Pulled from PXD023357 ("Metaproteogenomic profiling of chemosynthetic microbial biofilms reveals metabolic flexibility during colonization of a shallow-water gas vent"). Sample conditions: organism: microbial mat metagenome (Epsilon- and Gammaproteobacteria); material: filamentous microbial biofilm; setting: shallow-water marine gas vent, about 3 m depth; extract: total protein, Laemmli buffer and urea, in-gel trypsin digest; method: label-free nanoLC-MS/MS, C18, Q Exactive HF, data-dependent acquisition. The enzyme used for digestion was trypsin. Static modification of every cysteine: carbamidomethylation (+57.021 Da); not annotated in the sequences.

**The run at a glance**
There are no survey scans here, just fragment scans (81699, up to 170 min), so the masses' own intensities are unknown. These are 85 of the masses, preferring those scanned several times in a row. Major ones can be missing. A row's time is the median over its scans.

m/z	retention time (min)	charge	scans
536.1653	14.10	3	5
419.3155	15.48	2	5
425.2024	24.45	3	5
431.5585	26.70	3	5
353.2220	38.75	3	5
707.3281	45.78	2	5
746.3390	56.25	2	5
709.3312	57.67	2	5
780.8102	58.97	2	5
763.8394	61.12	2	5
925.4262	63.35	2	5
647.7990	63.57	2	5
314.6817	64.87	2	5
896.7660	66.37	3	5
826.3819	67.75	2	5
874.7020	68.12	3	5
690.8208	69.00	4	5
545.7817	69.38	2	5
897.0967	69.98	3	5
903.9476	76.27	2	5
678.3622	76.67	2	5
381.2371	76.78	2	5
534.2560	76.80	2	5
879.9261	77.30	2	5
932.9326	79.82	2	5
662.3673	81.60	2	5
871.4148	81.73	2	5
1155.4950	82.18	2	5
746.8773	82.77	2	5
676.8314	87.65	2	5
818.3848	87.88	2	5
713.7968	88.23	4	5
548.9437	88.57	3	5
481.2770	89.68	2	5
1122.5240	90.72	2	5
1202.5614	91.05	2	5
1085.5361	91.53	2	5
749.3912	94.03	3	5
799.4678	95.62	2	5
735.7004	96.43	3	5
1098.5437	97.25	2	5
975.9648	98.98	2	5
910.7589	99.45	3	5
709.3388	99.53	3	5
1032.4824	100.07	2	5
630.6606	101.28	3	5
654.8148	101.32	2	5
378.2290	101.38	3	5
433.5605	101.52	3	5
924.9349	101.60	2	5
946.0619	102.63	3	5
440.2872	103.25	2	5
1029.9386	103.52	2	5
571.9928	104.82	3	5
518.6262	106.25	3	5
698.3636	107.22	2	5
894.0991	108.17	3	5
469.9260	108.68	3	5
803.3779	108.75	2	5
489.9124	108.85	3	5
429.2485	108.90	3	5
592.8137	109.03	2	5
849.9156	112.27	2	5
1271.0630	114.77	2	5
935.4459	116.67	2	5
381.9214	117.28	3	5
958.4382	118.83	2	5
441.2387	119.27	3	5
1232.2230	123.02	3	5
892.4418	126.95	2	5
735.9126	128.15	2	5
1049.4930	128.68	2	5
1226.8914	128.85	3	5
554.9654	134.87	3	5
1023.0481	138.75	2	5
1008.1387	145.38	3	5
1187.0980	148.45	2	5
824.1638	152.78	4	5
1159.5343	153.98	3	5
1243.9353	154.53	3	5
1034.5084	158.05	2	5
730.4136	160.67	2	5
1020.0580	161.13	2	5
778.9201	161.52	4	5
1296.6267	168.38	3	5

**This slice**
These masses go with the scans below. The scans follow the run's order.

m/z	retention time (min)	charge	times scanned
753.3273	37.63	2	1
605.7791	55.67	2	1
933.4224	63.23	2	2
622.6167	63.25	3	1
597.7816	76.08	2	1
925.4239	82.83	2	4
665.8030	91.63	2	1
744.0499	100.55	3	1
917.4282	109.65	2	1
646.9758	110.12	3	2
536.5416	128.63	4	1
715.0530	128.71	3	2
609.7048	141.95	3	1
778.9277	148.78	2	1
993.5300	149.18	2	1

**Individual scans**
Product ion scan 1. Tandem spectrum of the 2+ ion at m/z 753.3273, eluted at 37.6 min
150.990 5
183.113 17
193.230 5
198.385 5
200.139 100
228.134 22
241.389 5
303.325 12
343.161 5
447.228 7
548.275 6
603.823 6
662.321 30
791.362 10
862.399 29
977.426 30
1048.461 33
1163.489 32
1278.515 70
Annotation: a2 (200.14), b2 (228.13), b3 (343.16), y4 (447.23), y5 (548.28), y6 (662.32), y7 (791.36), y8 (862.40), y9 (977.43), y10 (1048.46), y11 (1163.49), y12 (1278.52)
Suggested sequence: NIDDADAENTGNTR (prob. 99%)

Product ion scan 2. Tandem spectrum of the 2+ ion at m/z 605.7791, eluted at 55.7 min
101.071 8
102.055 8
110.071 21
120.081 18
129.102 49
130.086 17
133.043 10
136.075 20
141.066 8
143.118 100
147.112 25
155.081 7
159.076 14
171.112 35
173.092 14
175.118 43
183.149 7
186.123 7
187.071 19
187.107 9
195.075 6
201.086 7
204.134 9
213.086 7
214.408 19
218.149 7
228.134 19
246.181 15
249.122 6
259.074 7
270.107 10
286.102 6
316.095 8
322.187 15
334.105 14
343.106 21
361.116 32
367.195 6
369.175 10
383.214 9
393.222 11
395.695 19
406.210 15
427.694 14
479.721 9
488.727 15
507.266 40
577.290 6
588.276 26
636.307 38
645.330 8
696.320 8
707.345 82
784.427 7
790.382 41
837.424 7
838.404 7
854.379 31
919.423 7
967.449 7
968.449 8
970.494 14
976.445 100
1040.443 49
Annotation: Imm-E (102.06), Imm-F (120.08), a2 (143.12), b2 (171.11), y1 (175.12), b3 (228.13), internal GEM(+15.99)-H2O (316.10), y2 (322.19), internal GEM(+15.99) (334.11), y3 (393.22), y7-CH4SO^2+ (395.70), y7^2+ (427.69), y4 (507.27), y5 (636.31), y6 (707.35), y7-CH4SO (790.38), y7 (854.38), y8-CH4SO (919.42), y9-CH4SO (976.45), y9 (1040.44)
Suggested sequence: AVGEM(+15.99)AENAFR (prob. 99%)

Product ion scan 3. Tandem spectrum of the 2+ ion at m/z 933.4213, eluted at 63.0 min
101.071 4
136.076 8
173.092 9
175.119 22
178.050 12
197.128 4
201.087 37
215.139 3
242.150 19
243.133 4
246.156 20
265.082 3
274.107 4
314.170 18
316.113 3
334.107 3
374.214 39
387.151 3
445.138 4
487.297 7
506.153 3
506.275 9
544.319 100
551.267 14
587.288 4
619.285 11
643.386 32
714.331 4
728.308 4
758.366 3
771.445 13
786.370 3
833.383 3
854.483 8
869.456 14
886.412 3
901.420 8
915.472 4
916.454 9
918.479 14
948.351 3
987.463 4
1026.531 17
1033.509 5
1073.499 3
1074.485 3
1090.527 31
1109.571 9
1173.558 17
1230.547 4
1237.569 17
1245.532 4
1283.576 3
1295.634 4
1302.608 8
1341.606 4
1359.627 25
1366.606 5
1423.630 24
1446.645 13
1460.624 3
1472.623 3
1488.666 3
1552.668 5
Annotation: Imm-Q (101.07), a2 (173.09), y1 (175.12), b2 (201.09), internal EI-CO (215.14), internal LQ (242.15), internal EI (243.13), y2 (246.16), b3 (314.17), internal EGE (316.11), internal GEM(+15.99) (334.11), y3 (374.21), y4 (487.30), y5 (544.32), y11-CH4SO^2+ (587.29), y11^2+ (619.29), y6 (643.39), y7 (771.45), y15^2+ (833.38), y8-CH4SO (854.48), prec-CH4SO^2+ (901.42), y8 (918.48), b9 (948.35), y10-CH4SO (1026.53), y9 (1033.51), y10-NH3 (1073.50), y10 (1090.53), y11-CH4SO (1173.56), y11 (1237.57), y12-CH4SO (1302.61), y13-CH4SO (1359.63), y12 (1366.61), y13 (1423.63), y14-CH4SO (1488.67), y14 (1552.67)
Suggested sequence: AEIEGEM(+15.99)GDM(+15.99)QVGLQAR (prob. 99%)

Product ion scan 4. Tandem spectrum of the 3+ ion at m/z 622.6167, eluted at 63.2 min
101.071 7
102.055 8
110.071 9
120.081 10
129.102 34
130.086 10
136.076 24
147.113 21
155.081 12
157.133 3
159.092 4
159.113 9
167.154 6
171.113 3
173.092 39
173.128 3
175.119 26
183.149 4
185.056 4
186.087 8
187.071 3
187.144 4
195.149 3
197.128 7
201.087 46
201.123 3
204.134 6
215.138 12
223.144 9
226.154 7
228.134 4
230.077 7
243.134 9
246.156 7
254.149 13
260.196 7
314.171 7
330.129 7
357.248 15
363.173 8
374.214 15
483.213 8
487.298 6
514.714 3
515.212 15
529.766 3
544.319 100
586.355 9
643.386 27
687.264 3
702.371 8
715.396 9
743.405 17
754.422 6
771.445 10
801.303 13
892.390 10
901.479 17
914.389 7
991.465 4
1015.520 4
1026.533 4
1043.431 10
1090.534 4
The same neutral mass as scan 3, in a different charge state and at about the same time. The peaks in common include scan 3's y1, y2, y3, y4, y5, y6, y7 and y10.
Annotation: Imm-Q (101.07), Imm-E (102.06), a2 (173.09), y1 (175.12), b2 (201.09), y2 (246.16), b3 (314.17), y3 (374.21), y4 (487.30), y5 (544.32), y6 (643.39), y7-NH3 (754.42), y7 (771.45), y10-CH4SO (1026.53), y10 (1090.53)
Suggested sequence: AEIEGEM(+15.99)GDM(+15.99)QVGLQAR (prob. 99%)

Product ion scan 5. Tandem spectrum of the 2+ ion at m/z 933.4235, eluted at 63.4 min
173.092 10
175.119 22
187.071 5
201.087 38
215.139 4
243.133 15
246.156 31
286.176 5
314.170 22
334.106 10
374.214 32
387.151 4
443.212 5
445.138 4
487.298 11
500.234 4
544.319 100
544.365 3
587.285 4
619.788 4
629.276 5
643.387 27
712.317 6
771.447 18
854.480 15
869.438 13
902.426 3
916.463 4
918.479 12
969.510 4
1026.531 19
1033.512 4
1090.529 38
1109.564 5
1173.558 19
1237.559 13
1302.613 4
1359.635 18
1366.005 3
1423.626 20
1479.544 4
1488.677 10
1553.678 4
The same neutral mass as scan 4, in a different charge state and at about the same time. Shared peaks include that scan's y1, y2, y3, y4, y5, y6, y7 and y10.
Annotation: a2 (173.09), y1 (175.12), internal EG (187.07), b2 (201.09), internal EI-CO (215.14), internal EI (243.13), y2 (246.16), a3 (286.18), b3 (314.17), internal GEM(+15.99) (334.11), y3 (374.21), b4 (443.21), y4 (487.30), b5 (500.23), y5 (544.32), b6 (629.28), y6 (643.39), y13^2+ (712.32), y7 (771.45), y8-CH4SO (854.48), y8 (918.48), y9-CH4SO (969.51), y10-CH4SO (1026.53), y9 (1033.51), y10 (1090.53), y11-CH4SO (1173.56), y11 (1237.56), y12-CH4SO (1302.61), y13-CH4SO (1359.64), y13 (1423.63), y14-CH4SO (1488.68)
Suggested sequence: AEIEGEM(+15.99)GDM(+15.99)QVGLQAR (prob. 99%)

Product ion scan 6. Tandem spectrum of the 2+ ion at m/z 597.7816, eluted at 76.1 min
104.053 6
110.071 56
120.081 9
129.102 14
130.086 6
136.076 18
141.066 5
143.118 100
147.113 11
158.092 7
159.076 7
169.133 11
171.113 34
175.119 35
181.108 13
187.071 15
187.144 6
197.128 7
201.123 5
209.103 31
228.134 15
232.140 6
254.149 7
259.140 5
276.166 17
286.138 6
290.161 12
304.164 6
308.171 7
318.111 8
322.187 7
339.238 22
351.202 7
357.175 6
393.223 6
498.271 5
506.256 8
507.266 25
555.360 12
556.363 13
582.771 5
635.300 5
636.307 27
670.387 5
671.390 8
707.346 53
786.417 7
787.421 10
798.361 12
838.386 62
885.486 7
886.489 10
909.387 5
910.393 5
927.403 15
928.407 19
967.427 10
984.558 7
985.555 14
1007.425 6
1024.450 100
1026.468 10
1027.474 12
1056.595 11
Compared with scan 2, the neutral mass is about 15.99 Da lighter. Recurring here: scan 2's b2, b3, y1, y2, y3, y4, y5 and y6. Moved by the same mass: that scan's y7 to 838.39, y9 to 1024.45.
Annotation: Imm-M (104.05), Imm-F (120.08), a2 (143.12), y1-NH3 (158.09), internal GE-CO (159.08), b2 (171.11), y1 (175.12), internal GE (187.07), b3 (228.13), internal VGE (286.14), internal GEM (318.11), y2 (322.19), b4 (357.18), y3 (393.22), y4 (507.27), y5 (636.31), y6 (707.35), y7 (838.39), y8 (967.43), y9-NH3 (1007.43), y9 (1024.45)
Suggested sequence: AVGEMAENAFR (prob. 99%)

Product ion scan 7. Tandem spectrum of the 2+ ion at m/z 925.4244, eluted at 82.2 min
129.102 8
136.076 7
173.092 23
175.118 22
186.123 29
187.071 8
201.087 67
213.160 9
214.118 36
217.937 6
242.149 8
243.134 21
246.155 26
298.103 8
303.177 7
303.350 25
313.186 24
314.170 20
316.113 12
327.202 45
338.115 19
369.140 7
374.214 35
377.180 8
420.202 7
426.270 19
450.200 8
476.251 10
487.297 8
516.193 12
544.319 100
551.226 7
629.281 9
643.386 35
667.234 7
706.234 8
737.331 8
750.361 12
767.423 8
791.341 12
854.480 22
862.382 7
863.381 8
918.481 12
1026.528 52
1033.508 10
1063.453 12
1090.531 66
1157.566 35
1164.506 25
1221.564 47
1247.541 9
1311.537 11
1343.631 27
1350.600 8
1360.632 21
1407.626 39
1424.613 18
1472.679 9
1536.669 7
Relative to scan 3, the neutral mass is about 15.99 Da lighter. Recurring here: scan 3's y2, y3, y4, y5, y6, y8, y9 and y10. Moved by the same mass: that scan's y11 to 1221.56, y12 to 1350.60, y13 to 1407.63, y14 to 1536.67.
Annotation: a2 (173.09), y1 (175.12), internal EG (187.07), b2 (201.09), internal LQ (242.15), internal EI (243.13), y2 (246.16), internal EGE-H2O (298.10), internal LQA (313.19), b3 (314.17), internal EGE (316.11), y3 (374.21), y4 (487.30), y5 (544.32), b6 (629.28), y6 (643.39), y8-CH4SO (854.48), y8 (918.48), y10-CH4SO (1026.53), y9 (1033.51), y10 (1090.53), y11-CH4SO (1157.57), y11 (1221.56), y13-CH4SO (1343.63), y12 (1350.60), y13 (1407.63), y14-CH4SO (1472.68), y14 (1536.67)
Suggested sequence: AEIEGEMGDM(+15.99)QVGLQAR (prob. 99%)

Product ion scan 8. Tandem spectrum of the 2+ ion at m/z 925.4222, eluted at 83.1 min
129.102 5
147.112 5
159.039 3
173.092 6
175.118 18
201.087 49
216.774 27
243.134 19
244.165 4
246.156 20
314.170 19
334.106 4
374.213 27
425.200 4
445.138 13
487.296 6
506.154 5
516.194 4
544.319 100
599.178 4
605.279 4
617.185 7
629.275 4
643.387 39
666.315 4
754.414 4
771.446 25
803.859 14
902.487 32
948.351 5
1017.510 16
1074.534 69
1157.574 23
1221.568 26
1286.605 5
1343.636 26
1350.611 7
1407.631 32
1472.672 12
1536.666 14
Same precursor as scan 7. A modification may sit on another residue here, which would move the fragments between the two sites. The peaks in common include scan 7's y3, y4, y5, y6, y11, y12, y13 and y14.
Annotation: a2 (173.09), y1 (175.12), b2 (201.09), internal EI (243.13), y2 (246.16), b3 (314.17), internal GEM(+15.99) (334.11), y3 (374.21), b4-H2O (425.20), y4 (487.30), y5 (544.32), b6 (629.28), y6 (643.39), y7-NH3 (754.41), y7 (771.45), y8 (902.49), b9 (948.35), y9 (1017.51), y10 (1074.53), y11-CH4SO (1157.57), y11 (1221.57), y12-CH4SO (1286.61), y13-CH4SO (1343.64), y12 (1350.61), y13 (1407.63), y14-CH4SO (1472.67), y14 (1536.67)
Suggested sequence: AEIEGEM(+15.99)GDMQVGLQAR (prob. 99%)

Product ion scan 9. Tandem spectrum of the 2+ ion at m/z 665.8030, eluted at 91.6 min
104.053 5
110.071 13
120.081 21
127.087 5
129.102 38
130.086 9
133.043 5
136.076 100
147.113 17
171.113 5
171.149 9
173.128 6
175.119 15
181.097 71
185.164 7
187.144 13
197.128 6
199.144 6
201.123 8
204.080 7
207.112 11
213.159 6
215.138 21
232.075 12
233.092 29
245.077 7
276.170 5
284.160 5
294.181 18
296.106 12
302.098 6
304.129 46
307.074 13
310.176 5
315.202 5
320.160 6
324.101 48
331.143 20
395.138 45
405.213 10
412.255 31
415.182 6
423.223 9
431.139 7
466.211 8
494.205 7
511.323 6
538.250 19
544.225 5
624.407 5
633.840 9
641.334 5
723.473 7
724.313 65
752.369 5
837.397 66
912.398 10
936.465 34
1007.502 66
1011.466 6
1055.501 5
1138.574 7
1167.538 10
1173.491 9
Annotation: Imm-F (120.08), y1-H2O (129.10), y1-NH3 (130.09), Imm-C(cam) (133.04), Imm-Y (136.08), y1 (147.11), internal AV (171.11), internal VI-CO (185.16), internal CA-CO (204.08), internal VI (213.16), internal CA (232.08), internal ED (245.08), y2-H2O (276.17), y2 (294.18), a2 (296.11), internal GED (302.10), b2 (324.10), internal CAV (331.14), b3 (395.14), y3-H2O (405.21), internal IGED (415.18), y3 (423.22), internal GEDE (431.14), a4 (466.21), b4 (494.21), y4 (538.25), y6 (724.31), y7 (837.40), y8 (936.47), y9 (1007.50), y10 (1167.54)
Suggested sequence: YCAVIGEDEFK (prob. 99%)

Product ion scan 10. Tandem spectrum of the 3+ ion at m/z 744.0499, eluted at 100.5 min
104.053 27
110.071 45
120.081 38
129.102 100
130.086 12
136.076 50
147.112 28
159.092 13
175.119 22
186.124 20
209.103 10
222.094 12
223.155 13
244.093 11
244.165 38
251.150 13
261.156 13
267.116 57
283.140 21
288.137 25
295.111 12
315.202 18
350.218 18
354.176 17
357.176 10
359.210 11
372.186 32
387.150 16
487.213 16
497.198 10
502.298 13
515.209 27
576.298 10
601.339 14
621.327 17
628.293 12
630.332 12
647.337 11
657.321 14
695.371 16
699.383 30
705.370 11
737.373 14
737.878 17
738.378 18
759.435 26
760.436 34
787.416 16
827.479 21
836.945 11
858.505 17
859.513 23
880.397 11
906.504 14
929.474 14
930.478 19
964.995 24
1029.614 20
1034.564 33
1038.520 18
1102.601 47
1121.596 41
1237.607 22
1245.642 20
Annotation: Imm-M (104.05), Imm-H (110.07), y1 (175.12), y3-H2O^2+ (186.12), b3-H2O (283.14), b4-H2O (354.18), internal AEGV (357.18), b4 (372.19), b7 (657.32), y22^3+ (705.37), y15^2+ (737.37), y15^2+ isotope (737.88), b8-H2O (738.38), y8 (906.50), y19^2+ (929.47), y20^2+ (965.00), y10 (1034.56), y11 (1121.60)
Suggested sequence: DGKAEGVVSAGHSGATMTLATLR as its M+1 isotope (prob. 90%)

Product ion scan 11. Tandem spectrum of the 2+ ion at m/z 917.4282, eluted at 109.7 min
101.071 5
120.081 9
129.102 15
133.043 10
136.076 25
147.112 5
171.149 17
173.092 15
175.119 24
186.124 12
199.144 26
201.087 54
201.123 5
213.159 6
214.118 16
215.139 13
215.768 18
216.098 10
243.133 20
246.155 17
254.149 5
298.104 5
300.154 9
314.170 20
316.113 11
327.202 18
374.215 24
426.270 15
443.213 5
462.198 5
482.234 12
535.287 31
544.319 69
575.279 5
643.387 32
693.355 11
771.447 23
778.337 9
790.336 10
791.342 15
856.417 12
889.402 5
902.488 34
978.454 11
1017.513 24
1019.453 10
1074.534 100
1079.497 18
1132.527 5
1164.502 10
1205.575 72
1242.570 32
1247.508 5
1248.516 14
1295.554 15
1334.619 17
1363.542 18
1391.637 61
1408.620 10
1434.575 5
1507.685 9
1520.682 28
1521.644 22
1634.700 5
Relative to scan 8, the neutral mass is about 15.99 Da lighter. The peaks in common include that scan's y2, y3, y5, y6, y7, y8, y9 and y10. Shifted by that mass: that scan's y11 to 1205.58, y12 to 1334.62, y13 to 1391.64, y14 to 1520.68.
Annotation: Imm-Q (101.07), a2 (173.09), y1 (175.12), b2 (201.09), internal EI-CO (215.14), internal EI (243.13), y2 (246.16), internal EGE-H2O (298.10), internal IEG (300.15), b3 (314.17), internal EGE (316.11), y3 (374.22), b4 (443.21), y5 (544.32), y6 (643.39), y7 (771.45), y8 (902.49), y9 (1017.51), y10 (1074.53), y11 (1205.58), y12 (1334.62), y13 (1391.64), y14 (1520.68)
Suggested sequence: AEIEGEMGDMQVGLQAR (prob. 99%)

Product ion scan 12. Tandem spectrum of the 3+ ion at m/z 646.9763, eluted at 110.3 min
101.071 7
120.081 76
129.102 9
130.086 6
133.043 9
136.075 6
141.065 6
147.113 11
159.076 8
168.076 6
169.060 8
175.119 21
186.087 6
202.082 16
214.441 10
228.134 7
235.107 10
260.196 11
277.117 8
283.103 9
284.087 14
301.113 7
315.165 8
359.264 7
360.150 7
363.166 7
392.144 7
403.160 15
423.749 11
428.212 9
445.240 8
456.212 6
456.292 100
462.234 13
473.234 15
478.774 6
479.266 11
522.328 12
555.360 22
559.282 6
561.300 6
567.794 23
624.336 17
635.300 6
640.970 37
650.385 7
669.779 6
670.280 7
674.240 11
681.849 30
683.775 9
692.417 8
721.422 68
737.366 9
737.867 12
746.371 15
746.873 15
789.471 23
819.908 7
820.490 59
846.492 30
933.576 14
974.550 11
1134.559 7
Annotation: a1 (101.07), Imm-F (120.08), Imm-C(cam) (133.04), b2-H2O (168.08), b2-NH3 (169.06), y1 (175.12), b2 (186.09), internal FE (277.12), b3-H2O (283.10), b3-NH3 (284.09), b3 (301.11), internal DFE (392.14), y8^2+ (423.75), y4 (456.29), y9-NH3^2+ (479.27), y5 (555.36), y10-NH3^2+ (559.28), y10^2+ (567.79), y11^2+ (624.34), prec-H2O^3+ (640.97), b6-H2O (674.24), y12^2+ (681.85), b12-H2O^2+ (683.78), y6 (692.42), y13-H2O^2+ (737.37), y13-H2O^2+ isotope (737.87), y13^2+ (746.37), y13^2+ isotope (746.87), y7 (789.47), y14^2+ (819.91), y8 (846.49), y9 (974.55)
Suggested sequence: QGDFEDLCQGPHVPALR (prob. 99%)

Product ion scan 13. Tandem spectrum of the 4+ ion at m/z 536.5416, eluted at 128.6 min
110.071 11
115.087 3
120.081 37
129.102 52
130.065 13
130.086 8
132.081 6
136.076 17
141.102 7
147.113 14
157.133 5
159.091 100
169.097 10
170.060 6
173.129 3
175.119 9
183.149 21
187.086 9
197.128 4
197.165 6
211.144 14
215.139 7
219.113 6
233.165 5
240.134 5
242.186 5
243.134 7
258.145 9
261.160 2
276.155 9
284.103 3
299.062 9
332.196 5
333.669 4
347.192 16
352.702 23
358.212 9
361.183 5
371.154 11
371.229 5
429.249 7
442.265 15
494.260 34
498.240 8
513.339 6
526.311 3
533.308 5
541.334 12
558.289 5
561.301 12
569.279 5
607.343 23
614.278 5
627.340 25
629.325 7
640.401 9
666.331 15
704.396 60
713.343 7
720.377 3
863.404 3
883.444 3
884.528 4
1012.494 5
Annotation: Imm-F (120.08), y1-H2O (129.10), y1-NH3 (130.09), internal PA-CO (141.10), y1 (147.11), Imm-W (159.09), internal PA (169.10), internal PL-CO (183.15), internal PL (211.14), internal LE-CO (215.14), internal FA (219.11), internal LF-CO (233.17), b2 (242.19), internal LE (243.13), y2-H2O (258.15), internal LF (261.16), y2 (276.16), internal LFA (332.20), y3 (347.19), y6^2+ (352.70), internal PLF (358.21), internal DPAS (371.15), b3 (371.23), internal PLFA (429.25), b4 (442.27), y4 (494.26), a5 (513.34), b10^2+ (526.31), b5 (541.33), internal PLFAE (558.29), y5 (607.34), b12^2+ (627.34), b6 (640.40), y6 (704.40), b13^2+ (720.38)
Suggested sequence: KLEAVVKDPASDWPLFAEK (prob. 99%)

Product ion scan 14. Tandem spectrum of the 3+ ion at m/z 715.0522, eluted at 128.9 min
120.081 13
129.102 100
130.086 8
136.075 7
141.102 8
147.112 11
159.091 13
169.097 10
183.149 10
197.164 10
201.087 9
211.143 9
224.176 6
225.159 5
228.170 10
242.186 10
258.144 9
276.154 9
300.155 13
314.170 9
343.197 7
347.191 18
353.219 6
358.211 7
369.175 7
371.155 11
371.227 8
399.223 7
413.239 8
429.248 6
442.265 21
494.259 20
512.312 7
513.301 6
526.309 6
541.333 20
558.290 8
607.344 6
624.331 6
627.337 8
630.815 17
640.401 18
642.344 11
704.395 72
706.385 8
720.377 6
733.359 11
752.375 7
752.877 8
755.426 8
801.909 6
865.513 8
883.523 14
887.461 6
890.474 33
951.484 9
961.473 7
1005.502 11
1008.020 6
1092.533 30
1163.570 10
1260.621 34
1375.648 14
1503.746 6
Same neutral mass as scan 13, in a different charge state and at about the same time. The peaks in common include that scan's b12^2+, b13^2+, y1, y2, y3, y4, y5 and y6.
Annotation: Imm-F (120.08), y1-H2O (129.10), y1-NH3 (130.09), internal PA-CO (141.10), y1 (147.11), Imm-W (159.09), internal PA (169.10), internal PL-CO (183.15), internal EA (201.09), internal PL (211.14), b2-H2O (224.18), b2-NH3 (225.16), internal VK (228.17), b2 (242.19), y2-H2O (258.14), y2 (276.15), internal EAV (300.16), internal LEA (314.17), internal VKD (343.20), y3 (347.19), b3-H2O (353.22), internal PLF (358.21), internal DPAS (371.16), b3 (371.23), internal EAVV (399.22), internal LEAV (413.24), internal PLFA (429.25), b4 (442.27), y4 (494.26), b10^2+ (526.31), b5 (541.33), internal PLFAE (558.29), y5 (607.34), b12^2+ (627.34), y11^2+ (630.82), b6 (640.40), y6 (704.40), b13^2+ (720.38), y13^2+ (752.38), y13^2+ isotope (752.88), y14^2+ (801.91), b8-H2O (865.51), b8 (883.52), y7 (890.47), y17^2+ (951.48), y8 (1005.50), y18^2+ (1008.02), y9 (1092.53), y10 (1163.57), y11 (1260.62), y12 (1375.65), y13 (1503.75)
Suggested sequence: KLEAVVKDPASDWPLFAEK (prob. 99%)

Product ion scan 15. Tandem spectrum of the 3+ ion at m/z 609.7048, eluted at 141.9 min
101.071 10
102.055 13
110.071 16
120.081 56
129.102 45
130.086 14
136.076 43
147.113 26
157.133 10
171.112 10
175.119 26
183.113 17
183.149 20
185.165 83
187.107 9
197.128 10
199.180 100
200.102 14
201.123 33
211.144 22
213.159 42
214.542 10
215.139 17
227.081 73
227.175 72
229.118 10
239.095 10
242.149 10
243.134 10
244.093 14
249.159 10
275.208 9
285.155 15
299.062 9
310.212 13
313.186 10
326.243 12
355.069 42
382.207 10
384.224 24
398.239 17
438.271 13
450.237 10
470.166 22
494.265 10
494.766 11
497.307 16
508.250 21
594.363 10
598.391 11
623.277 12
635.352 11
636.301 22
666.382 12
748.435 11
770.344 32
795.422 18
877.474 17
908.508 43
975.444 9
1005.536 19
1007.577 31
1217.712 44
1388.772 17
Annotation: Imm-E (102.06), y1-H2O (129.10), y1-NH3 (130.09), Imm-Y (136.08), y1 (147.11), a2 (199.18), b2 (227.18), y2 (275.21), internal IGN (285.16), internal PLV (310.21), b3 (326.24), internal IGNP (382.21), internal VIGN (384.22), y3 (438.27), y5 (666.38), y6 (795.42), y7 (908.51), y8 (1007.58), y10 (1217.71), y12 (1388.77)
Suggested sequence: LIVIGNPLVLEEVYKK (prob. 99%)

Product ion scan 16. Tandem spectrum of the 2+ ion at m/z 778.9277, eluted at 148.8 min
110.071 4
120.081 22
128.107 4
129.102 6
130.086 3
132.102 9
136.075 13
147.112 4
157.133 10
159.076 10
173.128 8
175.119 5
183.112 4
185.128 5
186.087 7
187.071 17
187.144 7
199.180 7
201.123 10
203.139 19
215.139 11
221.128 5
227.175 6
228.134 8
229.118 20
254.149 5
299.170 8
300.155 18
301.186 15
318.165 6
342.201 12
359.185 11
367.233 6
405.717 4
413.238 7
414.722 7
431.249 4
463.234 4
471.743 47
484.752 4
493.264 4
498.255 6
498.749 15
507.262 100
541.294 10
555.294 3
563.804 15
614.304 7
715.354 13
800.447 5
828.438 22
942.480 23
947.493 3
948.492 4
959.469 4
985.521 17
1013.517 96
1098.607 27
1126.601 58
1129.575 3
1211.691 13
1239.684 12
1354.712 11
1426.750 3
Annotation: y1 (132.10), internal SA (159.08), y2-H2O (185.13), internal NA (186.09), internal DA (187.07), internal TL-CO (187.14), internal II-CO (199.18), internal ID-CO (201.12), y2 (203.14), internal TL (215.14), internal II (227.18), internal LN (228.13), internal ID (229.12), internal LNA (299.17), y3-H2O (300.16), y3 (318.17), internal IID (342.20), b3 (359.19), b8-H2O^2+ (405.72), y4-H2O (413.24), b8^2+ (414.72), y4 (431.25), b9-NH3^2+ (463.23), b9^2+ (471.74), b10-H2O^2+ (498.26), b10-NH3^2+ (498.75), b10^2+ (507.26), b11-NH3^2+ (555.29), b11^2+ (563.80), b6 (614.30), b7 (715.35), a8 (800.45), b8 (828.44), b9 (942.48), a10 (985.52), b10 (1013.52), a11 (1098.61), b11 (1126.60), a12 (1211.69), b12 (1239.68), b13 (1354.71)
Suggested sequence: AMRPSATLNAIIDAI (prob. 99%)

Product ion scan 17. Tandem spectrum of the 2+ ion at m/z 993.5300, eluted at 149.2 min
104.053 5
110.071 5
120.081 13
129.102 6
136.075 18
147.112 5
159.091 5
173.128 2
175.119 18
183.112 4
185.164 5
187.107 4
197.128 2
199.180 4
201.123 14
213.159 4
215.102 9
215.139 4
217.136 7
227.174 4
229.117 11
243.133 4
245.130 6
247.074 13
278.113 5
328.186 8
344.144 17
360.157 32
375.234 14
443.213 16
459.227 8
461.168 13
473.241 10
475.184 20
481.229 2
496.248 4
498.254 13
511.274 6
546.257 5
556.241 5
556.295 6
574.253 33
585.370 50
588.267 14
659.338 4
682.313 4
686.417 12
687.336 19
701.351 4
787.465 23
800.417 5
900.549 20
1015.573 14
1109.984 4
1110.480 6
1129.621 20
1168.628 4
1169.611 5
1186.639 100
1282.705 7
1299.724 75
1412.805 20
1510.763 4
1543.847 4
Annotation: Imm-M (104.05), internal IS-CO (173.13), y1 (175.12), internal IS-H2O (183.11), a2 (187.11), internal IT-H2O (197.13), internal II-CO (199.18), internal IS (201.12), b2 (215.10), internal IT (215.14), internal MI-CO (217.14), internal II (227.17), internal DI (229.12), internal MI (245.13), internal DM (247.07), b3 (328.19), internal DID (344.14), internal IDM (360.16), y3 (375.23), b4 (443.21), internal IDMI (473.24), internal DIDM (475.18), a5 (546.26), b5-H2O (556.24), b5 (574.25), y5 (585.37), a6 (659.34), y6 (686.42), b6 (687.34), y7 (787.47), b7 (800.42), y8 (900.55), y9 (1015.57), y10 (1129.62), y11-H2O (1168.63), y11-NH3 (1169.61), y11 (1186.64), y12-NH3 (1282.71), y12 (1299.72), y13 (1412.81), y14 (1543.85)
Suggested sequence: VDIDMIIGNDITTPISIR (prob. 99%)

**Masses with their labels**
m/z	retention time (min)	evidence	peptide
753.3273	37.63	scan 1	NIDDADAENTGNTR
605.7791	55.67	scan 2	AVGEM(+15.99)AENAFR
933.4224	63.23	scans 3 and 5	AEIEGEM(+15.99)GDM(+15.99)QVGLQAR
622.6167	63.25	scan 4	AEIEGEM(+15.99)GDM(+15.99)QVGLQAR
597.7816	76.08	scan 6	AVGEMAENAFR
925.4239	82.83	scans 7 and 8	AEIEGEM(+15.99)GDMQVGLQAR
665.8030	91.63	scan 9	YCAVIGEDEFK
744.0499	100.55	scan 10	DGKAEGVVSAGHSGATMTLATLR as its M+1 isotope
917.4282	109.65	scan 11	AEIEGEMGDMQVGLQAR
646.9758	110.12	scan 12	QGDFEDLCQGPHVPALR
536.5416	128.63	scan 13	KLEAVVKDPASDWPLFAEK
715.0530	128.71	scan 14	KLEAVVKDPASDWPLFAEK
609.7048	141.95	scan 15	LIVIGNPLVLEEVYKK
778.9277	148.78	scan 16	AMRPSATLNAIIDAI
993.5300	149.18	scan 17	VDIDMIIGNDITTPISIR